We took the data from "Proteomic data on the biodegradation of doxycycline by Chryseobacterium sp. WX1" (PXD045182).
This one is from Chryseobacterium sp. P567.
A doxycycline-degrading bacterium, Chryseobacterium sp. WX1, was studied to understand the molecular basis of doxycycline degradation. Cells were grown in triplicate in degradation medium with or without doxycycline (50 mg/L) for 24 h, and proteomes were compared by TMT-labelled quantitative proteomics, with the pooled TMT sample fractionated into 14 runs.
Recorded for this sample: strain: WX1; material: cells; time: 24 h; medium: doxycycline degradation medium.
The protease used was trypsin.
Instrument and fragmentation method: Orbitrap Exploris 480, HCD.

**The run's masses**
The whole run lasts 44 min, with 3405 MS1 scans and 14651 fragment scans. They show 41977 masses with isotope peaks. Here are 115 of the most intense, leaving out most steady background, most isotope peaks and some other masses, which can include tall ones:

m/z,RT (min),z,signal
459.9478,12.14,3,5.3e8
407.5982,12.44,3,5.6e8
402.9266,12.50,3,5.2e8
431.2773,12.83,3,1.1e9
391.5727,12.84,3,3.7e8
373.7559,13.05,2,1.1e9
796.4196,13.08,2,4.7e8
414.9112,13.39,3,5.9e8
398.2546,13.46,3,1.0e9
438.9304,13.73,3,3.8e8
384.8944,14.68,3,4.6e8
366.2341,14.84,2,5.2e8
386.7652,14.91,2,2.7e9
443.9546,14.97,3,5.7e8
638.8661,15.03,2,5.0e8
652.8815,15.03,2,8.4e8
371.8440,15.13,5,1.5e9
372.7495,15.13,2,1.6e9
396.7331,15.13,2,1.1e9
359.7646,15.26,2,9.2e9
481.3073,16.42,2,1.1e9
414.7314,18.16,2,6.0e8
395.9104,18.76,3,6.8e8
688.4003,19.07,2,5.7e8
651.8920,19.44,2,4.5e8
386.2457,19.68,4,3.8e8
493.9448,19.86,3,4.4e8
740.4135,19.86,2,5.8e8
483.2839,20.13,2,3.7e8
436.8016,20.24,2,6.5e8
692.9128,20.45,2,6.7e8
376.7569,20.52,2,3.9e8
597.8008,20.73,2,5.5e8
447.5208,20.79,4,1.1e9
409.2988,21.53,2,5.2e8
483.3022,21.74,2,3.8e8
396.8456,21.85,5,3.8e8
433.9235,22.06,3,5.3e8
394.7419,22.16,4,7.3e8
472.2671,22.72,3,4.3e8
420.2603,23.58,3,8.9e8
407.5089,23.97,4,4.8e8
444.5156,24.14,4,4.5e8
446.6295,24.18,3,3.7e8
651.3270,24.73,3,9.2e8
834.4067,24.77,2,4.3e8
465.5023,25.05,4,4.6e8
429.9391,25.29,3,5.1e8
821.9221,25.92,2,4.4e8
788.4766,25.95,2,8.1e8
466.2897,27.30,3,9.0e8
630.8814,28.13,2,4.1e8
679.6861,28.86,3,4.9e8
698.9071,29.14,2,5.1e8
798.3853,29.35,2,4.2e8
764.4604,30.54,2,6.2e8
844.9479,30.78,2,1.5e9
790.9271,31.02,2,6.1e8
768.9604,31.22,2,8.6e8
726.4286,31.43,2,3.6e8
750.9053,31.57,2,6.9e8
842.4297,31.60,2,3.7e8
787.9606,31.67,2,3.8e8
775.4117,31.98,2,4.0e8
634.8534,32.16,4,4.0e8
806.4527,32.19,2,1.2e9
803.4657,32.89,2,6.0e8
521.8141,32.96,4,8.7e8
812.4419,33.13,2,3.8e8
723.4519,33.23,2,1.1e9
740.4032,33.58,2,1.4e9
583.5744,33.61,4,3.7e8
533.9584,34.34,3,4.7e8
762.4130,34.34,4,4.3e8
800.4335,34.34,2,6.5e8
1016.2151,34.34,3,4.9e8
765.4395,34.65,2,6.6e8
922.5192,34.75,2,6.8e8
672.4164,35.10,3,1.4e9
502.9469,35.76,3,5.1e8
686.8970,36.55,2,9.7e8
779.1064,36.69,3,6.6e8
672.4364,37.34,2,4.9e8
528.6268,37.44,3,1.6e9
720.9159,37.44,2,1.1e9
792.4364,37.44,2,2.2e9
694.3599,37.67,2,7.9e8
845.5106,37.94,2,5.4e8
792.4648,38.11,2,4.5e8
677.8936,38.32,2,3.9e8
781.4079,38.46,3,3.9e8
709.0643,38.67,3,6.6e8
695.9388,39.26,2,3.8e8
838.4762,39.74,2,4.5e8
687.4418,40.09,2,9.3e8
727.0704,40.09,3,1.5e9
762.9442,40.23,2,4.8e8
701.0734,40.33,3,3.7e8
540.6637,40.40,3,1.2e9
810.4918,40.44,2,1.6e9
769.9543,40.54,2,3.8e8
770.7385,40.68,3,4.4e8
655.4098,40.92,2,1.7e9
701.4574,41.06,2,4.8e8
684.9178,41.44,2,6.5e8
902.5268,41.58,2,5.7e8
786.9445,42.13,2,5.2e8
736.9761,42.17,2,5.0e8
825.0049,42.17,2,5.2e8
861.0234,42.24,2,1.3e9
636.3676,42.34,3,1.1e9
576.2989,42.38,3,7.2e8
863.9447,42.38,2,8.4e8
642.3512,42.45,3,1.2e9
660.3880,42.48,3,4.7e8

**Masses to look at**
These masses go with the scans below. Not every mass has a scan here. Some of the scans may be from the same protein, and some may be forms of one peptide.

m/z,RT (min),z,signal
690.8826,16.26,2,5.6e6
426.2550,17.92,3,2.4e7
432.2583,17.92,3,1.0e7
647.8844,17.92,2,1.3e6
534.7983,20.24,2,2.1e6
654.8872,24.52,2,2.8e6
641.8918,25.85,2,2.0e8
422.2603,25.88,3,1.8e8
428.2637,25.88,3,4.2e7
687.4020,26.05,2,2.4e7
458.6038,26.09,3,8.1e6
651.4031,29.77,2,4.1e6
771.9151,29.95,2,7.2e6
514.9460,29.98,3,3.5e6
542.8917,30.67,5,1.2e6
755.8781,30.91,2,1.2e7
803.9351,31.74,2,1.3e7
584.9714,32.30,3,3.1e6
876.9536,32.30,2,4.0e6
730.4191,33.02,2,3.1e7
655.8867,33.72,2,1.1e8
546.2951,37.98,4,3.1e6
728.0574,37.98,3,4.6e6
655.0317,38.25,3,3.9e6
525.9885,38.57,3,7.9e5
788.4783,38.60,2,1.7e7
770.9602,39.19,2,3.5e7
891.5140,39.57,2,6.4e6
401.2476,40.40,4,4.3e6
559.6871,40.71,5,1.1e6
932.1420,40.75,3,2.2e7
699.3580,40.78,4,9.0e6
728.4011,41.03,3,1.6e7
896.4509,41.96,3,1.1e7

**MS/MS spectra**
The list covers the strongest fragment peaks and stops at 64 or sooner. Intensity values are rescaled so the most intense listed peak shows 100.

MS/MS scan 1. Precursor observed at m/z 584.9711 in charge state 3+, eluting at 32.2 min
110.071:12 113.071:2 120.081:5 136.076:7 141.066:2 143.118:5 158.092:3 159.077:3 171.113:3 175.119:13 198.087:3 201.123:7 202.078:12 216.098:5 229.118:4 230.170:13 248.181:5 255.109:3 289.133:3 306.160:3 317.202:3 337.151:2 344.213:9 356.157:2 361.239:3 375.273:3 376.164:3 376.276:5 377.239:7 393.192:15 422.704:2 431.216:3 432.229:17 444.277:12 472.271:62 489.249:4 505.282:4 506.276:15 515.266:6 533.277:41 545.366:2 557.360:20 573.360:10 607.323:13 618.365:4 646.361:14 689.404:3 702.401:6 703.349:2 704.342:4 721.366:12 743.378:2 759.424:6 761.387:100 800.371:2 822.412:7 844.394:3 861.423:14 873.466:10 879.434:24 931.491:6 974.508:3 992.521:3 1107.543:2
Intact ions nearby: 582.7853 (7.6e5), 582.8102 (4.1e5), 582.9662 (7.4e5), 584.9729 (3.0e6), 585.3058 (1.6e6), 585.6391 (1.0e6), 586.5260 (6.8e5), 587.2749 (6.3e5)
Fragment ions: [(761.387, "b5"), (533.277, "b3"), (879.434, "y8"), (432.229, "b2"), (393.192, "y3"), (506.276, "y4"), (646.361, "b4"), (861.423, "y8-H2O"), (175.119, "y1"), (230.170, "cleaved tag"), (607.323, "y5"), (721.366, "y6"), (201.123, "internal LS"), (822.412, "y7"), (931.491, "b7"), (515.266, "b3-H2O"), (216.098, "internal TN"), (143.118, "internal IG-CO"), (229.118, "internal LD"), (618.365, "a4"), (489.249, "y4-NH3"), (704.342, "y6-NH3"), (505.282, "a3"), (158.092, "y1-NH3"), (317.202, "b1"), (171.113, "internal IG"), (159.077, "internal GT"), (306.160, "y2"), (198.087, "internal TN-H2O"), (289.133, "y2-NH3"), (992.521, "y9"), (431.216, "y8-H2O++"), (376.164, "y3-NH3"), (974.508, "y9-H2O"), (703.349, "y6-H2O"), (1107.543, "y10"), (743.378, "b5-H2O"), (141.066, "internal GT-H2O")]
Likeliest peptide: (+229.16)-SDTLDIGTNTLSMR (prob. 0.99)
Protein: Vgr family protein (EU348_20590, A0A411DSY7, Chryseobacterium indologenes)

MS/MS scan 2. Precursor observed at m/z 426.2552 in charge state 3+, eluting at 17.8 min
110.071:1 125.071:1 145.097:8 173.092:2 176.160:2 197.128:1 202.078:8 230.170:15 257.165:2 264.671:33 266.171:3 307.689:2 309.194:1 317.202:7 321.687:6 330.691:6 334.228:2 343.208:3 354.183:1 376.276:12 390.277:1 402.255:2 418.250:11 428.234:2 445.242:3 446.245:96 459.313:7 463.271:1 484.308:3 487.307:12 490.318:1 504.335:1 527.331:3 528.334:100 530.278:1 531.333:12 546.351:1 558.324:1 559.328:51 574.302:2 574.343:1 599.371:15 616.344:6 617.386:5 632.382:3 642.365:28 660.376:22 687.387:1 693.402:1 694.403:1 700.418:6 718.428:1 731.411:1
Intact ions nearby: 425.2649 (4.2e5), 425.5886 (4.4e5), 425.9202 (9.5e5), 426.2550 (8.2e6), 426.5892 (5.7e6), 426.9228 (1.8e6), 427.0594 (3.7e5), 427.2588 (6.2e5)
Fragment ions: [(528.334, "y3-H2O"), (446.245, "b2"), (559.328, "b3"), (264.671, "y3-H2O++"), (642.365, "b4-H2O"), (660.376, "b4"), (230.170, "cleaved tag"), (599.371, "y4-H2O"), (376.276, "y1"), (531.333, "a3"), (418.250, "a2"), (145.097, "internal TA-CO"), (459.313, "y2"), (317.202, "b1"), (700.418, "y5-H2O"), (617.386, "y4"), (632.382, "a4"), (428.234, "b2-H2O"), (173.092, "internal TA"), (731.411, "b5"), (718.428, "y5"), (309.194, "y4++")]
Likeliest peptide: (+229.16)-SEITAST(-18.01)K(+229.16) (prob. 0.85) / (+229.16)-SEITAS(-18.01)TK(+229.16) (prob. 0.05)
Protein: Large ribosomal subunit protein uL4 (rplD, A0A411DNH6, Chryseobacterium indologenes)

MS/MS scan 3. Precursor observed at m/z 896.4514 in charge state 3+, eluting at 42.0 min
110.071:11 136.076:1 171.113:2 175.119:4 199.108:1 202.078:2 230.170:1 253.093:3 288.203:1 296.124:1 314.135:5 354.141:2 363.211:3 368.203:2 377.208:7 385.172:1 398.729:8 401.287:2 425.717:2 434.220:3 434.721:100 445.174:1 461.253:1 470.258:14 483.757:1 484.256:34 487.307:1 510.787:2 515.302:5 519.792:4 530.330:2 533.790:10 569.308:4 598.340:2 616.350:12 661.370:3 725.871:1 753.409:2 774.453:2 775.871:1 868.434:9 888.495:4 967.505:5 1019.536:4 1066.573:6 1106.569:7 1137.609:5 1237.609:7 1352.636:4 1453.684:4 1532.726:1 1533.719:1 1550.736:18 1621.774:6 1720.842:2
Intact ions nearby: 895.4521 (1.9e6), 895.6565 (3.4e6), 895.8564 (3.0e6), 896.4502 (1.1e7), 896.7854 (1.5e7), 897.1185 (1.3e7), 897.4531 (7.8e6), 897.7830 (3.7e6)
Fragment ions: [(434.721, "b6++"), (484.256, "b7++"), (1550.736, "y13"), (616.350, "b4"), (110.071, "imm H"), (533.790, "b8++"), (868.434, "b6"), (377.208, "b5++"), (1106.569, "y9"), (1237.609, "y10"), (1621.774, "y14"), (1066.573, "b8"), (967.505, "b7"), (515.302, "b3"), (1137.609, "b9"), (314.135, "internal PTD"), (888.495, "y7"), (175.119, "y1"), (1352.636, "y11"), (1453.684, "y12"), (1019.536, "y8"), (569.308, "b9++"), (253.093, "internal HD"), (661.370, "y5"), (774.453, "y6"), (401.287, "y3"), (368.203, "b5-H2O++"), (171.113, "internal VA"), (1720.842, "y15"), (598.340, "b4-H2O"), (354.141, "internal THD"), (425.717, "b6-H2O++"), (753.409, "b5"), (530.330, "y4"), (296.124, "internal PTD-H2O"), (1533.719, "y13-NH3"), (487.307, "a3"), (199.108, "internal PT"), (230.170, "cleaved tag"), (725.871, "b12++"), (385.172, "internal APTD"), (288.203, "y2"), (1532.726, "y13-H2O"), (775.871, "y13++"), (445.174, "internal PTDM")]
Likeliest peptide: (+229.16)-EGVTHDVVAPTDMSMNLMEIIR (prob. 0.99)
Protein: Ferredoxin (AOB46_15815, A0A0N0IV71, Chryseobacterium indologenes)

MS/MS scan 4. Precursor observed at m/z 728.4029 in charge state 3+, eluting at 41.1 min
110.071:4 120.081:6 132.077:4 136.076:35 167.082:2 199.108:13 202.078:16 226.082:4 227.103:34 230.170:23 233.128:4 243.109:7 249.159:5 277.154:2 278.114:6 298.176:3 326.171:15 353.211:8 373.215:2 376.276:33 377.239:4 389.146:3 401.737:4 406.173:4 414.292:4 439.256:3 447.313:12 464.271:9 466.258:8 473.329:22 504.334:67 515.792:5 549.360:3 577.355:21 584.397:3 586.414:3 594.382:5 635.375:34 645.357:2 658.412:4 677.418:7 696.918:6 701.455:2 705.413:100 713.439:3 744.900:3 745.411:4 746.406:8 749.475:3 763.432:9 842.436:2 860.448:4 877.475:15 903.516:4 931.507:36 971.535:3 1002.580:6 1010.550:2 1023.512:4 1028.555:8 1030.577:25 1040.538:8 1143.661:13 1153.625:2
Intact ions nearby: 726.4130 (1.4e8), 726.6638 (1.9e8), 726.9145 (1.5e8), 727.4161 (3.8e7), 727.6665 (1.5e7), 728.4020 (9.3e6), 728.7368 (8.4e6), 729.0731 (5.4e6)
Fragment ions: [(705.413, "b4"), (504.334, "y3"), (931.507, "b6"), (136.076, "imm Y"), (635.375, "y4"), (227.103, "internal PE"), (376.276, "y1"), (1030.577, "b7"), (230.170, "cleaved tag"), (577.355, "b3"), (877.475, "y6"), (326.171, "internal PEV"), (199.108, "internal PE-CO"), (1143.661, "b8"), (447.313, "y2"), (763.432, "y5"), (464.271, "b2"), (746.406, "y5-NH3"), (1040.538, "y7"), (677.418, "a4"), (243.109, "internal NQ"), (120.081, "imm F"), (278.114, "internal YN"), (1002.580, "a7"), (249.159, "internal LY-CO"), (1023.512, "y7-NH3"), (860.448, "y6-NH3"), (903.516, "a6"), (377.239, "b1"), (406.173, "internal YNQ"), (549.360, "a3"), (439.256, "internal PEVL"), (277.154, "internal LY"), (1153.625, "y8")]
Likeliest peptide: (+229.16)-FSLQPEVLYNQMGAK(+229.16) (prob. 0.99)
Protein: PorT family protein (EU348_10875, A0A411DMS7, Chryseobacterium indologenes)

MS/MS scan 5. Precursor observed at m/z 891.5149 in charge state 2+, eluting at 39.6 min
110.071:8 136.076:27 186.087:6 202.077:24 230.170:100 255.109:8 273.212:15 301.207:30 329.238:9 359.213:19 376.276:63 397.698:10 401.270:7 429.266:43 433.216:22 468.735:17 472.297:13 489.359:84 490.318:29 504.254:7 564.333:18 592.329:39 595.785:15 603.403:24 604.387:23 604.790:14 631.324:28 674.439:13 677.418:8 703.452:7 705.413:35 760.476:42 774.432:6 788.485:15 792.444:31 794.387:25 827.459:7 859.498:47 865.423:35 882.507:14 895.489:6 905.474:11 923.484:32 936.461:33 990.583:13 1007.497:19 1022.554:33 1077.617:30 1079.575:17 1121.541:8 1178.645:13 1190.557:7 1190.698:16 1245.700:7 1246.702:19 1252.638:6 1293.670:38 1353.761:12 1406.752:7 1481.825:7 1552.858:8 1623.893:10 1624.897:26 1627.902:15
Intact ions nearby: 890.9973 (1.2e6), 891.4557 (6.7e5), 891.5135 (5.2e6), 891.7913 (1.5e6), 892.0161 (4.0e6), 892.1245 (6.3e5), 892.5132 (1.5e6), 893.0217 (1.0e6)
Fragment ions: [(230.170, "cleaved tag"), (489.359, "y2"), (376.276, "y1"), (429.266, "b2"), (760.476, "y5"), (592.329, "b3"), (1293.670, "b10"), (705.413, "b4"), (1022.554, "b7"), (923.484, "b6"), (792.444, "b5"), (301.207, "b1"), (1077.617, "y8"), (136.076, "imm Y"), (604.387, "y3"), (564.333, "a3"), (1079.575, "b8"), (1190.698, "y9"), (273.212, "a1"), (882.507, "precursor-H2O++"), (990.583, "y7"), (1178.645, "b9"), (1353.761, "y10"), (905.474, "b6-H2O"), (677.418, "a4"), (401.270, "a2"), (703.452, "y4"), (1481.825, "y11"), (1406.752, "b11"), (895.489, "a6"), (774.432, "b5-H2O")]
Likeliest peptide: (+229.16)-AQYLSMVGVDIK(+229.16) (prob. 0.99)
Protein: Peptidase M61 (EU348_15740, A0A411DQB2, Chryseobacterium indologenes)

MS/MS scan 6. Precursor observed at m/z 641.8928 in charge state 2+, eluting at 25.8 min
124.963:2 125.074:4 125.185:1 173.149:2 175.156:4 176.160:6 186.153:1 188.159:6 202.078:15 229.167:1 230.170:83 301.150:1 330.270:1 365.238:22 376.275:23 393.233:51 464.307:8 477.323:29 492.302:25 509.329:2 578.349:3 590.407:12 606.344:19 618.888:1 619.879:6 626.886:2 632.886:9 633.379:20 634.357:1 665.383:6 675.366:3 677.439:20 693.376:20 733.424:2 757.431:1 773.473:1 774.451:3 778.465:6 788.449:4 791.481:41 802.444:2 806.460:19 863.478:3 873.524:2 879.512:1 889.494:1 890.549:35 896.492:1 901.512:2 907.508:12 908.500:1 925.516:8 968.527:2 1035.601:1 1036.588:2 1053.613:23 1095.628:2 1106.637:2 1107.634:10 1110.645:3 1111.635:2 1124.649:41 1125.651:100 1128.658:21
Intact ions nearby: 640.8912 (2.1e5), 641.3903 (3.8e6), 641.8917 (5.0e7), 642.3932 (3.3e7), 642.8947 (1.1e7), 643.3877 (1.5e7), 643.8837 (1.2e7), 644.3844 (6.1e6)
Fragment ions: [(230.170, "cleaved tag"), (393.233, "b1"), (791.481, "y5"), (890.549, "y6"), (477.323, "y2"), (492.302, "b2"), (376.275, "y1"), (365.238, "a1"), (633.379, "precursor-NH3++"), (693.376, "b4"), (677.439, "y4"), (806.460, "b5"), (606.344, "b3"), (590.407, "y3"), (907.508, "b6"), (632.886, "precursor-H2O++"), (464.307, "a2"), (778.465, "a5"), (665.383, "a4"), (788.449, "b5-H2O"), (774.451, "y5-NH3"), (578.349, "a3"), (675.366, "b4-H2O"), (873.524, "y6-NH3"), (879.512, "a6"), (301.150, "internal VNS"), (889.494, "b6-H2O"), (773.473, "y5-H2O")]
Likeliest peptide: (+229.16)-YVNSLTK(+229.16) (prob. 0.99)
Protein: PorT family protein (EU348_10875, A0A411DMS7, Chryseobacterium indologenes)

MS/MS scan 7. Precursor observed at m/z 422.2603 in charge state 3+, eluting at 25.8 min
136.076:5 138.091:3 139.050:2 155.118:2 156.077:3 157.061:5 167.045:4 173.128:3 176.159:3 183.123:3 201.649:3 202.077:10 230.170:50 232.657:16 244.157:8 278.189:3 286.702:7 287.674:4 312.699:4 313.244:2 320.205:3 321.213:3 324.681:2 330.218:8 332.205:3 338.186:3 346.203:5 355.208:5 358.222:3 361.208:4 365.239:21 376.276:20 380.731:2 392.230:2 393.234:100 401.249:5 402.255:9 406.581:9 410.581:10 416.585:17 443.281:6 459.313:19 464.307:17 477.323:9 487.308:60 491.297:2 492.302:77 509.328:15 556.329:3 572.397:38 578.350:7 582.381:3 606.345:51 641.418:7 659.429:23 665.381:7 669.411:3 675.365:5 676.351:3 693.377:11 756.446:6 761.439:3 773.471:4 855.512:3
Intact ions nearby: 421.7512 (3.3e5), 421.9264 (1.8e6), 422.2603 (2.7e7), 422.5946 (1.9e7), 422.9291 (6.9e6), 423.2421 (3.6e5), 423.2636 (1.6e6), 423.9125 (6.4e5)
Compared with scan 6, this peptide measures about 18.01 Da lighter. The peaks in common include that scan's b1, b2, b3, b4 and y1. Shifted by that mass: that scan's y2 to 459.313, y3 to 572.397, y4 to 659.429, y5 to 773.471.
Fragment ions: [(393.234, "b1"), (492.302, "b2"), (606.345, "b3"), (230.170, "cleaved tag"), (572.397, "y3"), (659.429, "y4"), (365.239, "a1"), (376.276, "y1"), (459.313, "y2"), (464.307, "a2"), (416.585, "precursor-NH3+++"), (693.377, "b4"), (330.218, "y4++"), (641.418, "y4-H2O"), (578.350, "a3"), (665.381, "a4"), (286.702, "y3++"), (756.446, "y5-NH3"), (136.076, "imm Y"), (675.365, "b4-H2O"), (773.471, "y5"), (676.351, "b4-NH3"), (278.189, "y3-NH3++"), (321.213, "y4-H2O++"), (855.512, "y6-NH3")]
Likeliest peptide: (+229.16)-YVNSLT(-18.01)K(+229.16) (prob. 0.85)
Protein: PorT family protein (EU348_10875, A0A411DMS7, Chryseobacterium indologenes)

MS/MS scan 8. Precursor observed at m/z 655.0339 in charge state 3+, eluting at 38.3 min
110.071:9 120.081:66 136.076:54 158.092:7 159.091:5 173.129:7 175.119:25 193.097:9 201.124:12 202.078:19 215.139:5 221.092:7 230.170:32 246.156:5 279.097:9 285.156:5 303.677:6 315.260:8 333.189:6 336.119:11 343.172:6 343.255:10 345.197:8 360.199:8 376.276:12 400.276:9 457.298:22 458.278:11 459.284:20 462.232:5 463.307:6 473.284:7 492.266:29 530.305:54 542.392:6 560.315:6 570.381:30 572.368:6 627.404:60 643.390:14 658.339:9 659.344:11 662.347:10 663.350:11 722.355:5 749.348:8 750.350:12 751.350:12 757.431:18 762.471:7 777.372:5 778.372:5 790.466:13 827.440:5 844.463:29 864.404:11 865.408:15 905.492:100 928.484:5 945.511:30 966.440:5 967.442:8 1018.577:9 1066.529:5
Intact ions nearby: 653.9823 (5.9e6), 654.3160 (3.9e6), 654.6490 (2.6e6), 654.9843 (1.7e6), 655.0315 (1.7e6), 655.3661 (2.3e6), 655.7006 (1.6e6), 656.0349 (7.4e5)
Fragment ions: [(905.492, "b7"), (627.404, "b5"), (136.076, "imm Y"), (230.170, "cleaved tag"), (570.381, "b4"), (945.511, "y9"), (844.463, "y8"), (175.119, "y1"), (457.298, "b3"), (790.466, "b6"), (201.124, "internal IS"), (336.119, "internal GYD"), (1018.577, "b8"), (279.097, "internal YD"), (193.097, "internal GY-CO"), (400.276, "b2"), (173.129, "internal IS-CO"), (762.471, "a6"), (221.092, "internal GY"), (158.092, "y1-NH3"), (333.189, "y3"), (928.484, "y9-NH3"), (285.156, "internal NIG"), (827.440, "y8-NH3"), (215.139, "internal IT"), (246.156, "y2")]
Likeliest peptide: (+229.16)-GLGLGYDITNNIGISAR (prob. 0.99)
Protein: a variant or close relative of PorT family protein (EU348_10875, A0A411DMS7, Chryseobacterium indologenes)

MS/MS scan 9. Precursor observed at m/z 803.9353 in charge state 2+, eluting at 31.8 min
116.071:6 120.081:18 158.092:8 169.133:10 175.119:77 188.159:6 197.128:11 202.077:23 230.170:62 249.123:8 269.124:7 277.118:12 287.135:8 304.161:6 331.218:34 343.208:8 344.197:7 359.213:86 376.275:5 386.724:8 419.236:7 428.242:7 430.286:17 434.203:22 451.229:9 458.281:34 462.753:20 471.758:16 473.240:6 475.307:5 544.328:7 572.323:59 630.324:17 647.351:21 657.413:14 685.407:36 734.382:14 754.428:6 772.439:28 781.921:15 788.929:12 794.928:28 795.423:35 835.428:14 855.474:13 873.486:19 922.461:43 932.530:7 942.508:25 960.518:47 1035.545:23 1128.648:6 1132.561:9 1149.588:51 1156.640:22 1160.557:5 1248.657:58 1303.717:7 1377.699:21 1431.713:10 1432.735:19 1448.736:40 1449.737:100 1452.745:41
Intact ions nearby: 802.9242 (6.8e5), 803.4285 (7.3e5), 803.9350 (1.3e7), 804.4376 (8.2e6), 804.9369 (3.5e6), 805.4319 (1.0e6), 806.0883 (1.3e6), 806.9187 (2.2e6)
Fragment ions: [(359.213, "b1"), (175.119, "y1"), (230.170, "cleaved tag"), (572.323, "b3"), (1248.657, "y11"), (1149.588, "y10"), (960.518, "b7"), (922.461, "y8"), (685.407, "b4"), (795.423, "precursor-NH3++"), (331.218, "a1"), (458.281, "b2"), (794.928, "precursor-H2O++"), (772.439, "b5"), (942.508, "b7-H2O"), (1035.545, "y9"), (434.203, "y3-NH3"), (1156.640, "b9"), (647.351, "y5"), (873.486, "b6"), (120.081, "imm F"), (430.286, "a2"), (630.324, "y5-NH3"), (657.413, "a4"), (734.382, "y6"), (835.428, "y7"), (855.474, "b6-H2O"), (277.118, "internal FE"), (197.128, "internal PV"), (169.133, "internal PV-CO"), (451.229, "y3"), (1132.561, "y10-NH3"), (287.135, "y2-NH3"), (158.092, "y1-NH3"), (249.123, "internal FE-CO"), (932.530, "a7"), (344.197, "internal PVF"), (544.328, "a3"), (1303.717, "b10"), (304.161, "y2"), (754.428, "b5-H2O"), (1128.648, "a9"), (473.240, "internal PVFE")]
Likeliest peptide: (+229.16)-EVNLSTSPVFER (prob. 0.99)
Protein: Lrp/AsnC family transcriptional regulator (EU348_21055, A0A411DT35, Chryseobacterium indologenes)

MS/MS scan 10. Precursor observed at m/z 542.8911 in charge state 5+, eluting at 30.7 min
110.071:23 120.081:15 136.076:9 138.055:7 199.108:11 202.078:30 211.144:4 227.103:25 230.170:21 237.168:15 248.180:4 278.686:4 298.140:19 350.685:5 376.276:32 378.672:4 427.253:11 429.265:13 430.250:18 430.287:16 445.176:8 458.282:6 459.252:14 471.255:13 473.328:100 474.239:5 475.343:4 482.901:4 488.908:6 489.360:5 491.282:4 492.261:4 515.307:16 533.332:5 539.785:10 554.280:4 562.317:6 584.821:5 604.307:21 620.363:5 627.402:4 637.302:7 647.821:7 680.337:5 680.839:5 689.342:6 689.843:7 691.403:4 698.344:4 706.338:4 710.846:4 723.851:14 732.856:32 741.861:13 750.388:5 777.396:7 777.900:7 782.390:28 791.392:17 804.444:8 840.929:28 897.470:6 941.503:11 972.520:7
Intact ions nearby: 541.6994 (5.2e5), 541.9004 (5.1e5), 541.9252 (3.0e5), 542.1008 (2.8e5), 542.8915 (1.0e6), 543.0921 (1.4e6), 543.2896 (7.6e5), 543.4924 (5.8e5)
Fragment ions: [(473.328, "y2"), (376.276, "y1"), (732.856, "b12-H2O++"), (840.929, "b14++"), (782.390, "b13-H2O++"), (227.103, "internal PE"), (110.071, "imm H"), (230.170, "cleaved tag"), (604.307, "b9++"), (298.140, "internal PEA"), (791.392, "b13++"), (237.168, "y2++"), (120.081, "imm F"), (459.252, "y6++"), (471.255, "b7++"), (741.861, "b12++"), (199.108, "internal PE-CO"), (427.253, "y6-CH4SO++"), (941.503, "b7"), (539.785, "b8++"), (804.444, "b6"), (445.176, "internal PEAM(+15.99)"), (647.821, "b10++"), (689.843, "b11-H2O++ iso1"), (897.470, "b15++"), (689.342, "b11-H2O++"), (562.317, "b4"), (620.363, "y3"), (698.344, "b11++"), (627.402, "y4-CH4SO"), (211.144, "internal LP"), (691.403, "y4"), (491.282, "b3")]
Likeliest peptide: (+229.16)-GFGALEHHESTSVVLPEAM(+15.99)PK(+229.16) (prob. 0.99)
Protein: Peptidase M61 (EU348_15740, A0A411DQB2, Chryseobacterium indologenes)

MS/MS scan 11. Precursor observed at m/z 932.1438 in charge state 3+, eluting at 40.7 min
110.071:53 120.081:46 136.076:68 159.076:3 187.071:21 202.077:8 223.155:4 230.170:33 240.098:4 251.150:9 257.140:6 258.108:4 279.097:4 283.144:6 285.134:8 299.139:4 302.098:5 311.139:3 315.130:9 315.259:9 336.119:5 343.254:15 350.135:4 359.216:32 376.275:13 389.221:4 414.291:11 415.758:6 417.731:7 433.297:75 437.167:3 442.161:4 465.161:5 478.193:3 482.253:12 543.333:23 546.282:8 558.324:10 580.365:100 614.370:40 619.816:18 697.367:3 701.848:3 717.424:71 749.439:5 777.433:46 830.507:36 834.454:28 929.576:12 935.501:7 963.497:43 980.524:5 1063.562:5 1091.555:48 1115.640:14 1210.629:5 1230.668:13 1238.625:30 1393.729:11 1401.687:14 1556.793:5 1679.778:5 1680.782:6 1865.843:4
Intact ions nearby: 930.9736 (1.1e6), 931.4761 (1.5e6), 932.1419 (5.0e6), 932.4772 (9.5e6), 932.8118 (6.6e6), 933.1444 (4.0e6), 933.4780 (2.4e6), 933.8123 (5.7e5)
Fragment ions: [(580.365, "y3"), (433.297, "y2"), (717.424, "y4"), (136.076, "imm Y"), (110.071, "imm H"), (1091.555, "b8"), (777.433, "b5"), (120.081, "imm F"), (963.497, "b7"), (614.370, "b4"), (830.507, "y5"), (230.170, "cleaved tag"), (359.216, "y4++"), (1238.625, "b9"), (834.454, "b6"), (543.333, "b3"), (187.071, "internal GE"), (343.254, "b1"), (1401.687, "b10"), (1115.640, "y8"), (376.275, "y1"), (1230.668, "y9"), (929.576, "y6"), (1393.729, "y10"), (414.291, "b2"), (558.324, "y8++"), (315.259, "a1"), (251.150, "internal LH"), (315.130, "internal GEQ"), (285.134, "internal HF"), (935.501, "a7"), (257.140, "internal HF-CO"), (1680.782, "b12 iso1"), (415.758, "y5++"), (283.144, "internal FY-CO"), (465.161, "internal YDGE"), (1063.562, "a8"), (302.098, "internal DGE"), (1556.793, "y11"), (336.119, "internal YDG"), (1210.629, "a9"), (1679.778, "b12"), (749.439, "a5"), (350.135, "internal YGE"), (442.161, "internal YYD"), (223.155, "internal LH-CO"), (279.097, "internal YD"), (1865.843, "b14"), (258.108, "internal EQ"), (240.098, "internal EQ-H2O"), (311.139, "internal FY"), (697.367, "y10++"), (478.193, "internal YGEQ"), (159.076, "internal GE-CO")]
Likeliest peptide: (+229.16)-IAEAYGEQFYYDGEVLHFGK(+229.16) (prob. 0.99)
Protein: Vgr family protein (EU348_20590, A0A411DSY7, Chryseobacterium indologenes)

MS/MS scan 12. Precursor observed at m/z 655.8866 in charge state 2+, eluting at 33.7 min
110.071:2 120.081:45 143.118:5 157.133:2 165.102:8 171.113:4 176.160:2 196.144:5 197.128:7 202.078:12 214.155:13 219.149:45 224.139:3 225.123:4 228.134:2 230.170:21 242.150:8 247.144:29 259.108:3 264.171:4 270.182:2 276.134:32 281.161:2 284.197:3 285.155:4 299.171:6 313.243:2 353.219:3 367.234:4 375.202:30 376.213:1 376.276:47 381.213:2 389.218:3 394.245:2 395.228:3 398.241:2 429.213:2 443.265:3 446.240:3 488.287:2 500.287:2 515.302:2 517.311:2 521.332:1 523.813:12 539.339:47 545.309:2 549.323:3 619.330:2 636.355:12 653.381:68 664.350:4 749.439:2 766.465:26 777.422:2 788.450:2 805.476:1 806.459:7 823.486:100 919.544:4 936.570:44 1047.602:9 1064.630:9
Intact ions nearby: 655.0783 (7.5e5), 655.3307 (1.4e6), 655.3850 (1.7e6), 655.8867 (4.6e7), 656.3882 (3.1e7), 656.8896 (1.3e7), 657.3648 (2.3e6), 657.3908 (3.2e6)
Fragment ions: [(823.486, "y5"), (653.381, "y3"), (539.339, "y2"), (376.276, "y1"), (120.081, "imm F"), (219.149, "a2"), (936.570, "y6"), (276.134, "internal FQ"), (375.202, "b3"), (247.144, "b2"), (766.465, "y4"), (230.170, "cleaved tag"), (214.155, "internal QL-CO"), (636.355, "y3-NH3"), (1047.602, "y7-NH3"), (1064.630, "y7"), (242.150, "internal QL"), (806.459, "y5-NH3"), (299.171, "internal QLG"), (143.118, "internal LG-CO"), (171.113, "internal LG"), (919.544, "y6-NH3"), (285.155, "internal GLN"), (284.197, "internal LGL"), (389.218, "internal FQL"), (446.240, "internal FQLG"), (398.241, "internal LGLN"), (228.134, "internal LN"), (488.287, "b4"), (545.309, "b5"), (517.311, "a5"), (749.439, "y4-NH3"), (521.332, "y2-H2O")]
Likeliest peptide: VFQLGLNYK(+229.16) (prob. 0.99)
Protein: PorT family protein (EU348_10875, A0A411DMS7, Chryseobacterium indologenes)

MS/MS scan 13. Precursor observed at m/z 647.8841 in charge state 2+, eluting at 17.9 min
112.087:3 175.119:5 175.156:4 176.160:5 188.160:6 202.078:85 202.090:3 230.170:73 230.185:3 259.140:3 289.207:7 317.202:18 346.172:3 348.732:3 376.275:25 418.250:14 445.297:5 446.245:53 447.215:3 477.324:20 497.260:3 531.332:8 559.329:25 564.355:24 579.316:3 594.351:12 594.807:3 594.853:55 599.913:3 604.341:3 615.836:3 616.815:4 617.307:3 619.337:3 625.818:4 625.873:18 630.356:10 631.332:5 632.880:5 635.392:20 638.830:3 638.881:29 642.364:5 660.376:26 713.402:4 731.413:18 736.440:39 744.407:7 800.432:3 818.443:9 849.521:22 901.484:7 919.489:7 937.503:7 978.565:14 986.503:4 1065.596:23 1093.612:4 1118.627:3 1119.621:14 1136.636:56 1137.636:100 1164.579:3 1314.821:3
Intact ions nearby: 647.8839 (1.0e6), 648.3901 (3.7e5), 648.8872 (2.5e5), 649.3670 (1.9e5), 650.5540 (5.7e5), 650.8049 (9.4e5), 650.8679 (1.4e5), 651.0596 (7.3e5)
Compared with scan 2, this peptide measures about 18.01 Da heavier. Recurring here: that scan's b1, b2, b3, b4, b5 and y1. Moved by the same mass: scan 2's y2 to 477.324, y4 to 635.392, y5 to 736.440.
Fragment ions: [(230.170, "cleaved tag"), (446.245, "b2"), (736.440, "y5"), (638.881, "precursor-H2O++"), (660.376, "b4"), (376.275, "y1"), (559.329, "b3"), (564.355, "y3"), (849.521, "y6"), (635.392, "y4"), (477.324, "y2"), (731.413, "b5"), (317.202, "b1"), (978.565, "y7"), (418.250, "a2"), (818.443, "b6"), (531.332, "a3"), (919.489, "b7"), (901.484, "b7-H2O"), (289.207, "a1"), (642.364, "b4-H2O"), (713.402, "b5-H2O"), (800.432, "b6-H2O")]
Likeliest peptide: (+229.16)-SEITASTK(+229.16) (prob. 0.99)
Protein: Large ribosomal subunit protein uL4 (rplD, A0A411DNH6, Chryseobacterium indologenes)

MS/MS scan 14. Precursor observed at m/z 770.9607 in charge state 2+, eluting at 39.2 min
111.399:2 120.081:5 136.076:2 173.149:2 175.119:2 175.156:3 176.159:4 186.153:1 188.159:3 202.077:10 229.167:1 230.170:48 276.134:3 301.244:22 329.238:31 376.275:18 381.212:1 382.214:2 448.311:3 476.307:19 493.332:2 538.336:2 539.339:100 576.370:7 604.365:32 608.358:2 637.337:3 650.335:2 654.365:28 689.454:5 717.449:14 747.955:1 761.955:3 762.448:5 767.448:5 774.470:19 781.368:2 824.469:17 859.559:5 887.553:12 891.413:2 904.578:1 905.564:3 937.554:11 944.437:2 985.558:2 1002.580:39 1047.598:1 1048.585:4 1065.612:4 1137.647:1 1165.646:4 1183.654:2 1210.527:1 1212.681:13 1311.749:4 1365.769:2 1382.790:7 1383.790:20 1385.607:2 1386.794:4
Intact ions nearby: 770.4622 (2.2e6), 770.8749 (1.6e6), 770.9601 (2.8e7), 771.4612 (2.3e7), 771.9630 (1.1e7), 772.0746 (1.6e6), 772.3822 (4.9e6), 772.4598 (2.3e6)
Fragment ions: [(539.339, "y2"), (230.170, "cleaved tag"), (1002.580, "b7"), (604.365, "b3"), (329.238, "b1"), (654.365, "y3"), (301.244, "a1"), (476.307, "b2"), (774.470, "b5"), (376.275, "y1"), (824.469, "y5"), (717.449, "b4"), (1212.681, "y8"), (887.553, "b6"), (937.554, "y6"), (576.370, "a3"), (859.559, "a6"), (689.454, "a4"), (767.448, "y4"), (762.448, "precursor-NH3++"), (120.081, "imm F"), (1065.612, "y7"), (1165.646, "b8"), (1048.585, "y7-NH3"), (761.955, "precursor-H2O++"), (448.311, "a2"), (276.134, "internal FQ"), (637.337, "y3-NH3"), (136.076, "imm Y"), (985.558, "b7-NH3"), (1137.647, "a8")]
Likeliest peptide: (+229.16)-VFQLGLN(+0.98)YK(+229.16) (prob. 0.99)
Protein: PorT family protein (EU348_10875, A0A411DMS7, Chryseobacterium indologenes)

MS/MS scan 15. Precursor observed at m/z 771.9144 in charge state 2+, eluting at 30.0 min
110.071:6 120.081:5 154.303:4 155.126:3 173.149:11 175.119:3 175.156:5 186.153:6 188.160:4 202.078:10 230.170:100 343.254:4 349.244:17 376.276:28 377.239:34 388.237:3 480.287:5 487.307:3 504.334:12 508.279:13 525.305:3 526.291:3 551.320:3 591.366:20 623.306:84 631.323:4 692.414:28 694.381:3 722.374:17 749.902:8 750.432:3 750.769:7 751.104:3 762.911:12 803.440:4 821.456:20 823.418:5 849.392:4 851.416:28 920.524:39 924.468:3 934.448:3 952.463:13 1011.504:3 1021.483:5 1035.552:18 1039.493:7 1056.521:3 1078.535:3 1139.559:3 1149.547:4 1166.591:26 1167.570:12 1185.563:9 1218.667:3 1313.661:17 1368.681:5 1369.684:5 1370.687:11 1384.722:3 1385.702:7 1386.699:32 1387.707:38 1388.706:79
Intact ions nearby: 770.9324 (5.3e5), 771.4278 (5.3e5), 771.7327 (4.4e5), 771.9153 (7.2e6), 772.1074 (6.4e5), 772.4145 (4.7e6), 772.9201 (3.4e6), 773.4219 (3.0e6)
Fragment ions: [(230.170, "cleaved tag"), (623.306, "b3"), (920.524, "y6"), (377.239, "b1"), (376.276, "y1"), (692.414, "y4"), (851.416, "b5"), (1166.591, "y8"), (591.366, "y3"), (821.456, "y5"), (1035.552, "y7"), (722.374, "b4"), (349.244, "a1"), (508.279, "b2"), (952.463, "b6"), (762.911, "precursor-H2O++"), (504.334, "y2"), (1039.493, "b7"), (480.287, "a2"), (1021.483, "b7-H2O"), (120.081, "imm F"), (823.418, "a5"), (1149.547, "b8-H2O"), (803.440, "y5-H2O"), (924.468, "a6"), (934.448, "b6-H2O"), (487.307, "y2-NH3"), (694.381, "a4"), (1011.504, "a7")]
Likeliest peptide: (+229.16)-FMDVETSQK(+229.16) (prob. 0.99)
Protein: Vgr family protein (EU348_20590, A0A411DSY7, Chryseobacterium indologenes)

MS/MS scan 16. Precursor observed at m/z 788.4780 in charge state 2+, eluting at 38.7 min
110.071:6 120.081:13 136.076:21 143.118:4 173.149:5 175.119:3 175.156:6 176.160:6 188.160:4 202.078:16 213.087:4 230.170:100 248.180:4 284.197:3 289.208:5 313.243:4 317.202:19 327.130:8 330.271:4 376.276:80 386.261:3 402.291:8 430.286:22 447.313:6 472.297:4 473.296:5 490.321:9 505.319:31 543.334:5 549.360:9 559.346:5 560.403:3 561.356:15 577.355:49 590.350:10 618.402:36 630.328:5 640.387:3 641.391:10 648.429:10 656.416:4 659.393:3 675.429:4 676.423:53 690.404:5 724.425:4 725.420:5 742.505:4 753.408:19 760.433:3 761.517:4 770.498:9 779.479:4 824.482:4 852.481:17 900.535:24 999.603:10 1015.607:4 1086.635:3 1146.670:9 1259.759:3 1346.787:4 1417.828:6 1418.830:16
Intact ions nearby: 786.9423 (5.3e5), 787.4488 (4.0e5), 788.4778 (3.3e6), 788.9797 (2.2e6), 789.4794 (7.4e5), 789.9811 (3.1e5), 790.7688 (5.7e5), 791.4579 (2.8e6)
Fragment ions: [(230.170, "cleaved tag"), (376.276, "y1"), (676.423, "b4"), (577.355, "b3"), (900.535, "y6"), (430.286, "b2"), (317.202, "b1"), (561.356, "y3"), (120.081, "imm F"), (999.603, "y7"), (648.429, "a4"), (1146.670, "y8"), (490.321, "y2"), (549.360, "a3"), (402.291, "a2"), (473.296, "y2-NH3"), (289.208, "a1"), (690.404, "y4"), (559.346, "b3-H2O"), (779.479, "precursor-H2O++"), (1015.607, "b7"), (1259.759, "y9"), (1086.635, "b8")]
Likeliest peptide: (+229.16)-SLFVLPEANK(+229.16) (prob. 0.99)
Protein: Large ribosomal subunit protein uL4 (rplD, A0A411DNH6, Chryseobacterium indologenes)

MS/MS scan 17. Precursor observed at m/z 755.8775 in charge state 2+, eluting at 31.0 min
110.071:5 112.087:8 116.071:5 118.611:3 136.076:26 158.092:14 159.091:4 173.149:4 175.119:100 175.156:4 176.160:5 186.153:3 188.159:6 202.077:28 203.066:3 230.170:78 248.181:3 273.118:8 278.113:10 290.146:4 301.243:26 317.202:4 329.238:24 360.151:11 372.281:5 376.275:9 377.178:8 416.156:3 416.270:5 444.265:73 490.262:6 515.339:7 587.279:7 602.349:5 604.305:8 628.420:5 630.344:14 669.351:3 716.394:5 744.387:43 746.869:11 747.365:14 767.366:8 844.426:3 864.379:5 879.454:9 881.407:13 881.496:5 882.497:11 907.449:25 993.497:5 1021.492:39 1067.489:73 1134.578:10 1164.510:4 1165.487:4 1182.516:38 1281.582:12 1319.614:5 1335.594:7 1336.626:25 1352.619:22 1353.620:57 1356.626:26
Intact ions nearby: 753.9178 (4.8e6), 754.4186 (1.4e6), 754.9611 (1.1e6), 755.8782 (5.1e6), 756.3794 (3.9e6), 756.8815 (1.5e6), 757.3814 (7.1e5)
Fragment ions: [(175.119, "y1"), (230.170, "cleaved tag"), (1067.489, "y8"), (444.265, "b2"), (744.387, "b4"), (1021.492, "b6"), (1182.516, "y9"), (136.076, "imm Y"), (301.243, "a1"), (907.449, "b5"), (1336.626, "b9"), (329.238, "b1"), (630.344, "b3"), (158.092, "y1-NH3"), (747.365, "precursor-NH3++"), (881.407, "y7"), (360.151, "y3-NH3"), (746.869, "precursor-H2O++"), (278.113, "internal NY"), (1134.578, "b7"), (879.454, "a5"), (767.366, "y6"), (112.087, "imm R-NH3"), (273.118, "y2-NH3"), (377.178, "y3"), (604.305, "y5"), (587.279, "y5-NH3"), (490.262, "y4"), (716.394, "a4"), (864.379, "y7-NH3"), (602.349, "a3"), (993.497, "a6"), (416.270, "a2"), (1319.614, "b9-NH3"), (1165.487, "y9-NH3"), (290.146, "y2"), (1164.510, "y9-H2O"), (159.091, "imm W"), (416.156, "internal DWN"), (203.066, "internal SN(+0.98)")]
Likeliest peptide: (+229.16)-VDWNYNLSN(+0.98)R (prob. 0.99)
Protein: a variant or close relative of M1 family peptidase (EU348_06215, A0A411DKA6, Chryseobacterium indologenes)

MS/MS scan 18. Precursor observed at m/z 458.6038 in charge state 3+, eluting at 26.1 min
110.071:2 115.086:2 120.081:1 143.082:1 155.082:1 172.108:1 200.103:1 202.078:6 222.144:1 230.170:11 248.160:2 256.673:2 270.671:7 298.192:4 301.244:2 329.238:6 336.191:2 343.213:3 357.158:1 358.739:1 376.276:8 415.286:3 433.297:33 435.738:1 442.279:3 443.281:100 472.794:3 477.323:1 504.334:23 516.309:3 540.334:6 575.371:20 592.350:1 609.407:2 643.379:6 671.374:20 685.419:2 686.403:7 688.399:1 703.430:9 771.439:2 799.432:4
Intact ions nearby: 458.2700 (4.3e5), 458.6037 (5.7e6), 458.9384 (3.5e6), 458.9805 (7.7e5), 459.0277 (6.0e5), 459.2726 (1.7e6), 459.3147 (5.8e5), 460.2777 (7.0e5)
Fragment ions: [(443.281, "b2"), (433.297, "y2"), (504.334, "y3"), (575.371, "y4"), (671.374, "b4"), (230.170, "cleaved tag"), (703.430, "y5"), (376.276, "y1"), (686.403, "y5-NH3"), (643.379, "a4"), (329.238, "b1"), (540.334, "b3"), (799.432, "b5"), (415.286, "a2"), (115.086, "internal AA-CO"), (301.244, "a1"), (771.439, "a5"), (143.082, "internal AA"), (172.108, "internal QA-CO"), (200.103, "internal QA"), (357.158, "internal PMQ")]
Likeliest peptide: (+229.16)-VNPMQAAGK(+229.16) (prob. 0.99)
Protein: M1 family peptidase (EU348_06215, A0A411DKA6, Chryseobacterium indologenes)

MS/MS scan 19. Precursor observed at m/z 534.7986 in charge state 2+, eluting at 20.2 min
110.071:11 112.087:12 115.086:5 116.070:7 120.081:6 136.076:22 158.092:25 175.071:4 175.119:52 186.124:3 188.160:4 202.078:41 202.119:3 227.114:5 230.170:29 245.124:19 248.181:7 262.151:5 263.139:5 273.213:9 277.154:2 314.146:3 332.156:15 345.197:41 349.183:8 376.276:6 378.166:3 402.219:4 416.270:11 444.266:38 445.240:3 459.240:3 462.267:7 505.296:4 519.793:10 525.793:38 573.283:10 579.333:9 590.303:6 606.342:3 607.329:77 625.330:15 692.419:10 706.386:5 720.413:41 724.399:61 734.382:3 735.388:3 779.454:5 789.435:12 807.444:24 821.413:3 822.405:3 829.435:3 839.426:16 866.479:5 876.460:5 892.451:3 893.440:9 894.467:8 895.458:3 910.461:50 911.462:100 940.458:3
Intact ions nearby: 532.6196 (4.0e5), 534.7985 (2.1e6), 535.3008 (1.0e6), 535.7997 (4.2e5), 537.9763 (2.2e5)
Fragment ions: [(607.329, "b3"), (724.399, "y6"), (175.119, "y1"), (345.197, "b1"), (720.413, "b4"), (525.793, "precursor-H2O++"), (444.266, "b2"), (230.170, "cleaved tag"), (158.092, "y1-NH3"), (807.444, "b5"), (136.076, "imm Y"), (245.124, "y2-NH3"), (625.330, "y5"), (332.156, "y3-NH3"), (112.087, "imm R-NH3"), (789.435, "b5-H2O"), (416.270, "a2"), (692.419, "a4"), (579.333, "a3"), (349.183, "y3"), (462.267, "y4"), (590.303, "b3-NH3"), (779.454, "a5"), (263.139, "internal VY"), (706.386, "y6-H2O"), (262.151, "y2"), (876.460, "b6-H2O"), (175.071, "internal SS"), (445.240, "y4-NH3"), (277.154, "internal YL")]
Likeliest peptide: (+229.16)-N(+0.98)VYLSSR (prob. 0.99)
Protein: Large ribosomal subunit protein uL4 (rplD, A0A411DNH6, Chryseobacterium indologenes)

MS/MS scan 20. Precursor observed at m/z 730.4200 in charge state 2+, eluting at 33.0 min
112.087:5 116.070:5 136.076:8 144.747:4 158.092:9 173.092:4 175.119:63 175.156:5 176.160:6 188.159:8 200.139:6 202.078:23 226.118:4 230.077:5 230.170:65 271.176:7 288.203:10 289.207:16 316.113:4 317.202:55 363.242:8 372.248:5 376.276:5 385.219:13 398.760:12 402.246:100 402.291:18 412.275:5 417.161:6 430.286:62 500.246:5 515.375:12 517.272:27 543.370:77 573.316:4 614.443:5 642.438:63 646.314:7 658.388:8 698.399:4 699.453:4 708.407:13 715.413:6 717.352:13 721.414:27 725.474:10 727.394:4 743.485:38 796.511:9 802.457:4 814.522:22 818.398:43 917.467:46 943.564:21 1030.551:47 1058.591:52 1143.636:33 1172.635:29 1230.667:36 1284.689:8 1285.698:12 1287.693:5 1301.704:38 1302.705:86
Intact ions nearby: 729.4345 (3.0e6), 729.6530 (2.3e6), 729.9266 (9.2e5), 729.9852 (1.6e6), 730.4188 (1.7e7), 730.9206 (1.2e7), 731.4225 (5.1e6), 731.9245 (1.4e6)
Fragment ions: [(402.246, "y3"), (543.370, "b3"), (230.170, "cleaved tag"), (175.119, "y1"), (642.438, "b4"), (430.286, "b2"), (317.202, "b1"), (1058.591, "b8"), (1030.551, "y9"), (917.467, "y8"), (818.398, "y7"), (743.485, "b5"), (1143.636, "y10"), (1172.635, "b9"), (517.272, "y4"), (721.414, "precursor-H2O++"), (814.522, "b6"), (943.564, "b7"), (402.291, "a2"), (289.207, "a1"), (717.352, "y6"), (385.219, "y3-NH3"), (515.375, "a3"), (725.474, "b5-H2O"), (288.203, "y2"), (158.092, "y1-NH3"), (796.511, "b6-H2O"), (271.176, "y2-NH3"), (646.314, "y5"), (417.161, "internal TAED"), (112.087, "imm R-NH3"), (614.443, "a4"), (412.275, "b2-H2O"), (500.246, "y4-NH3"), (230.077, "internal DN"), (316.113, "internal AED"), (173.092, "internal TA")]
Likeliest peptide: (+229.16)-SLLVTAEDNIR (prob. 0.50) / (+229.16)-SILVTAEDNIR (prob. 0.50)
Protein: Dephospho-CoA kinase (coaE, A0A1Z3W5N2, Chryseobacterium indologenes)

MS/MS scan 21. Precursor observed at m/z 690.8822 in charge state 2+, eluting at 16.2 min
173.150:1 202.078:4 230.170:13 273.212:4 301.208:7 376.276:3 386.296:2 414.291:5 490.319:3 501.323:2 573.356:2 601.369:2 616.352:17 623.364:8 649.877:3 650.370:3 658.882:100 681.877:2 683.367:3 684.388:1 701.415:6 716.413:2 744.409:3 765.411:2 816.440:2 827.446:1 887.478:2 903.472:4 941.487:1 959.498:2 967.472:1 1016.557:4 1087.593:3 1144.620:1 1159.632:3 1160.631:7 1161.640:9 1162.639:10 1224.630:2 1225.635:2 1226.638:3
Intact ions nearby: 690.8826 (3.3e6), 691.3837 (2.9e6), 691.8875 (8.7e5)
Fragment ions: [(658.882, "precursor-CH4SO++"), (616.352, "b4"), (230.170, "cleaved tag"), (301.208, "b1"), (701.415, "y4-CH4SO"), (414.291, "b2"), (903.472, "y6-CH4SO"), (273.212, "a1"), (1016.557, "y7-CH4SO"), (376.276, "y1"), (744.409, "b5"), (490.319, "y2"), (573.356, "y3-CH4SO"), (716.413, "a5"), (501.323, "b3"), (816.440, "y5-CH4SO"), (681.877, "precursor-H2O++"), (765.411, "y4"), (386.296, "a2"), (827.446, "b6-CH4SO"), (967.472, "y6"), (941.487, "b7-CH4SO")]
Likeliest peptide: (+229.16)-ALSDQM(+15.99)NK(+229.16) (prob. 0.99)
Protein: Ferritin (EG352_05005, A0A1Z3W1B4, Chryseobacterium indologenes)

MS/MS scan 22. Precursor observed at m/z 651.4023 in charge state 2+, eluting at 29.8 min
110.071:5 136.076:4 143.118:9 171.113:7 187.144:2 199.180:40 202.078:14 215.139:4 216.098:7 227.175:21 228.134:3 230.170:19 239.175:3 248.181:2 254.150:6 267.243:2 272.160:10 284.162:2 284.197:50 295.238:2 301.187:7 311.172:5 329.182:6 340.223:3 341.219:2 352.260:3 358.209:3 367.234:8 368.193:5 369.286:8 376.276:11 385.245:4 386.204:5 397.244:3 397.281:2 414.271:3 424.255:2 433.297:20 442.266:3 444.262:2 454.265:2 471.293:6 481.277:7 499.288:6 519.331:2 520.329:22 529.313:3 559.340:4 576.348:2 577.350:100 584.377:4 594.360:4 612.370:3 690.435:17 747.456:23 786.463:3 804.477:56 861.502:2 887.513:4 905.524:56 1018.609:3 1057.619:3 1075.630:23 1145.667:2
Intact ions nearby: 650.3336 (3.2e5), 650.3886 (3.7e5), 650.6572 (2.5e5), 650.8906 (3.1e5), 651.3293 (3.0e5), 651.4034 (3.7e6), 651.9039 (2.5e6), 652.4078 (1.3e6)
Fragment ions: [(577.350, "y4"), (905.524, "y8"), (804.477, "y7"), (284.197, "b3"), (199.180, "a2"), (747.456, "y6"), (1075.630, "y10"), (520.329, "y3"), (227.175, "b2"), (433.297, "y2"), (230.170, "cleaved tag"), (690.435, "y5"), (376.276, "y1"), (272.160, "internal GLT"), (143.118, "internal IG-CO"), (369.286, "a4"), (171.113, "internal IG"), (216.098, "internal TGG"), (329.182, "internal GLTG"), (254.150, "internal GLT-H2O"), (385.245, "internal IGLT"), (215.139, "internal LT"), (594.360, "b7-H2O"), (584.377, "a7"), (559.340, "y4-H2O"), (887.513, "y8-H2O"), (612.370, "b7"), (1057.619, "y10-H2O"), (529.313, "y10-H2O++"), (228.134, "internal GGI"), (1018.609, "y9"), (786.463, "y7-H2O"), (444.262, "y8-H2O++"), (397.281, "b4"), (187.144, "internal LT-CO")]
Likeliest peptide: IIGLTGGIGSGK(+229.16) (prob. 0.99)
Protein: Dephospho-CoA kinase (coaE, A0A1Z3W5N2, Chryseobacterium indologenes)

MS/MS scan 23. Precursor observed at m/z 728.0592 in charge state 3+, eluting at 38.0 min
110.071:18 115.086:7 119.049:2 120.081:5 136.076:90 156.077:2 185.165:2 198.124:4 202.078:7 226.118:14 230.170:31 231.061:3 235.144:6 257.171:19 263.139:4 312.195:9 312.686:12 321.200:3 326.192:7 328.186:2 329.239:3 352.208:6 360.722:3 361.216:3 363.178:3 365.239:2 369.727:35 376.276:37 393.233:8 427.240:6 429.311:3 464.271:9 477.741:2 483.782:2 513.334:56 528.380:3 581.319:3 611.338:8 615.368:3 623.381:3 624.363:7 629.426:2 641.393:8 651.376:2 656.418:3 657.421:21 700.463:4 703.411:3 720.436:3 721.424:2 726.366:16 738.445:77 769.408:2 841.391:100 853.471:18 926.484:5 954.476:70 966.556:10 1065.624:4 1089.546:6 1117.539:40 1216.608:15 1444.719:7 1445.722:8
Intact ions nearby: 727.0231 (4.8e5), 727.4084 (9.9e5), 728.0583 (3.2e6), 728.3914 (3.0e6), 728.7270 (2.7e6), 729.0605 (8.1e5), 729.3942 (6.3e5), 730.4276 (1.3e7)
Fragment ions: [(841.391, "b5"), (136.076, "imm Y"), (738.445, "y4"), (954.476, "b6"), (513.334, "y2"), (1117.539, "b7"), (376.276, "y1"), (369.727, "y4++"), (230.170, "cleaved tag"), (257.171, "y2++"), (853.471, "y5"), (110.071, "imm H"), (726.366, "b4"), (1216.608, "b8"), (226.118, "internal PQ"), (312.686, "y3-NH3++"), (966.556, "y6"), (464.271, "b2"), (611.338, "b3"), (1445.722, "b10 iso1"), (641.393, "y3"), (393.233, "b1"), (624.363, "y3-NH3"), (1444.719, "b10"), (427.240, "y5++"), (1089.546, "a7"), (235.144, "internal YV-CO"), (120.081, "imm F"), (926.484, "a6"), (1065.624, "y7"), (198.124, "internal PQ-CO"), (263.139, "internal YV"), (363.178, "internal PQH"), (321.200, "y3++"), (231.061, "internal DD"), (361.216, "y4-NH3++"), (720.436, "y4-H2O"), (623.381, "y3-H2O"), (328.186, "internal VID"), (365.239, "a1"), (483.782, "y6++"), (721.424, "y4-NH3")]
Likeliest peptide: (+229.16)-YAFDDIYVIDPQHK(+229.16) (prob. 0.99)
Protein: Bacterial surface antigen (D15) domain-containing protein (EG352_11865, A0AAD1DV29, Chryseobacterium indologenes)

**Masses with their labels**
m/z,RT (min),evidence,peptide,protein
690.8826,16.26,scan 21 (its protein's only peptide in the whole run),(+229.16)-ALSDQM(+15.99)NK(+229.16),Ferritin (A0A1Z3W1B4) (rests on one peptide)
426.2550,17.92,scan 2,(+229.16)-SEITAST(-18.01)K(+229.16) (site uncertain),rplD
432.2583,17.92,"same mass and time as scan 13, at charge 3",(+229.16)-SEITASTK(+229.16),rplD
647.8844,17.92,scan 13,(+229.16)-SEITASTK(+229.16),rplD
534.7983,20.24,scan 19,(+229.16)-N(+0.98)VYLSSR,rplD
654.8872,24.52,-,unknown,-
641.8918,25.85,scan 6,(+229.16)-YVNSLTK(+229.16),PorT family protein (A0A411DMS7)
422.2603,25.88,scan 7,(+229.16)-YVNSLT(-18.01)K(+229.16),PorT family protein (A0A411DMS7)
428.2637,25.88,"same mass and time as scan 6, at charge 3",(+229.16)-YVNSLTK(+229.16),PorT family protein (A0A411DMS7)
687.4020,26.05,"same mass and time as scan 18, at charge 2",(+229.16)-VNPMQAAGK(+229.16),M1 family peptidase (A0A411DKA6)
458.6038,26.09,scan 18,(+229.16)-VNPMQAAGK(+229.16),M1 family peptidase (A0A411DKA6)
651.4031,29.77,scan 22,IIGLTGGIGSGK(+229.16),coaE
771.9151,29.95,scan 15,(+229.16)-FMDVETSQK(+229.16),Vgr family protein (A0A411DSY7)
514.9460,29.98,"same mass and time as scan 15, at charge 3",(+229.16)-FMDVETSQK(+229.16),Vgr family protein (A0A411DSY7)
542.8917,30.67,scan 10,(+229.16)-GFGALEHHESTSVVLPEAM(+15.99)PK(+229.16),Peptidase M61 (A0A411DQB2)
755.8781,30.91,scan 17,(+229.16)-VDWNYNLSN(+0.98)R,a variant or close relative of M1 family peptidase (A0A411DKA6)
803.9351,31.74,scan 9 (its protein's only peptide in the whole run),(+229.16)-EVNLSTSPVFER,Lrp/AsnC family transcriptional regulator (A0A411DT35) (rests on one peptide)
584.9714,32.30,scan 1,(+229.16)-SDTLDIGTNTLSMR,Vgr family protein (A0A411DSY7)
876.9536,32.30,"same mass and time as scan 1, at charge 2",(+229.16)-SDTLDIGTNTLSMR,Vgr family protein (A0A411DSY7)
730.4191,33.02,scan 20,(+229.16)-SLLVTAEDNIR (I or L uncertain),coaE
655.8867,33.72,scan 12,VFQLGLNYK(+229.16),PorT family protein (A0A411DMS7)
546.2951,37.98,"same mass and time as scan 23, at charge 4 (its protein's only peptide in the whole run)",(+229.16)-YAFDDIYVIDPQHK(+229.16),Bacterial surface antigen (D15) domain-containing protein (A0AAD1DV29) (rests on one peptide)
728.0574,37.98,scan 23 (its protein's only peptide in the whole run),(+229.16)-YAFDDIYVIDPQHK(+229.16),Bacterial surface antigen (D15) domain-containing protein (A0AAD1DV29) (rests on one peptide)
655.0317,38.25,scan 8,(+229.16)-GLGLGYDITNNIGISAR,a variant or close relative of PorT family protein (A0A411DMS7)
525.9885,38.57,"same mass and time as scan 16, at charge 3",(+229.16)-SLFVLPEANK(+229.16),rplD
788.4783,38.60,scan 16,(+229.16)-SLFVLPEANK(+229.16),rplD
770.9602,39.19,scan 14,(+229.16)-VFQLGLN(+0.98)YK(+229.16),PorT family protein (A0A411DMS7)
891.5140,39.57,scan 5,(+229.16)-AQYLSMVGVDIK(+229.16),Peptidase M61 (A0A411DQB2)
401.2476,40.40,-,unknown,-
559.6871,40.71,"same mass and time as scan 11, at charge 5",(+229.16)-IAEAYGEQFYYDGEVLHFGK(+229.16),Vgr family protein (A0A411DSY7)
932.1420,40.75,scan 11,(+229.16)-IAEAYGEQFYYDGEVLHFGK(+229.16),Vgr family protein (A0A411DSY7)
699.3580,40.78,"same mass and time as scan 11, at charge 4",(+229.16)-IAEAYGEQFYYDGEVLHFGK(+229.16),Vgr family protein (A0A411DSY7)
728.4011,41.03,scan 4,(+229.16)-FSLQPEVLYNQMGAK(+229.16),PorT family protein (A0A411DMS7)
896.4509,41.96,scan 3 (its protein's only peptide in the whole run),(+229.16)-EGVTHDVVAPTDMSMNLMEIIR,Ferredoxin (A0A0N0IV71) (rests on one peptide)

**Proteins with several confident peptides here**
- Scans 1, 11 and 15: 3 peptides of Vgr family protein (EU348_20590, A0A411DSY7, Chryseobacterium indologenes). These scans cover residues 281-300, 383-391 and 676-689 of its 720 residues.
- Scans 2, 13, 16 and 19: 3 peptides of Large ribosomal subunit protein uL4 (rplD, A0A411DNH6, Chryseobacterium indologenes). These scans cover residues 55-62 and 153-169 of its 209 residues.
- Scans 4, 6, 7, 8, 12 and 14: 4 peptides of PorT family protein (EU348_10875, A0A411DMS7, Chryseobacterium indologenes) or of its close relatives.
- Scans 5 and 10: 2 peptides of Peptidase M61 (EU348_15740, A0A411DQB2, Chryseobacterium indologenes). These scans cover residues 271-291 and 476-487 of its 618 residues.
- Scans 17 and 18: 2 peptides of M1 family peptidase (EU348_06215, A0A411DKA6, Chryseobacterium indologenes) or of its close relatives.
- Scans 20 and 22: 2 peptides of Dephospho-CoA kinase (coaE, A0A1Z3W5N2, Chryseobacterium indologenes). These scans cover residues 19-30 and 142-152 of its 209 residues.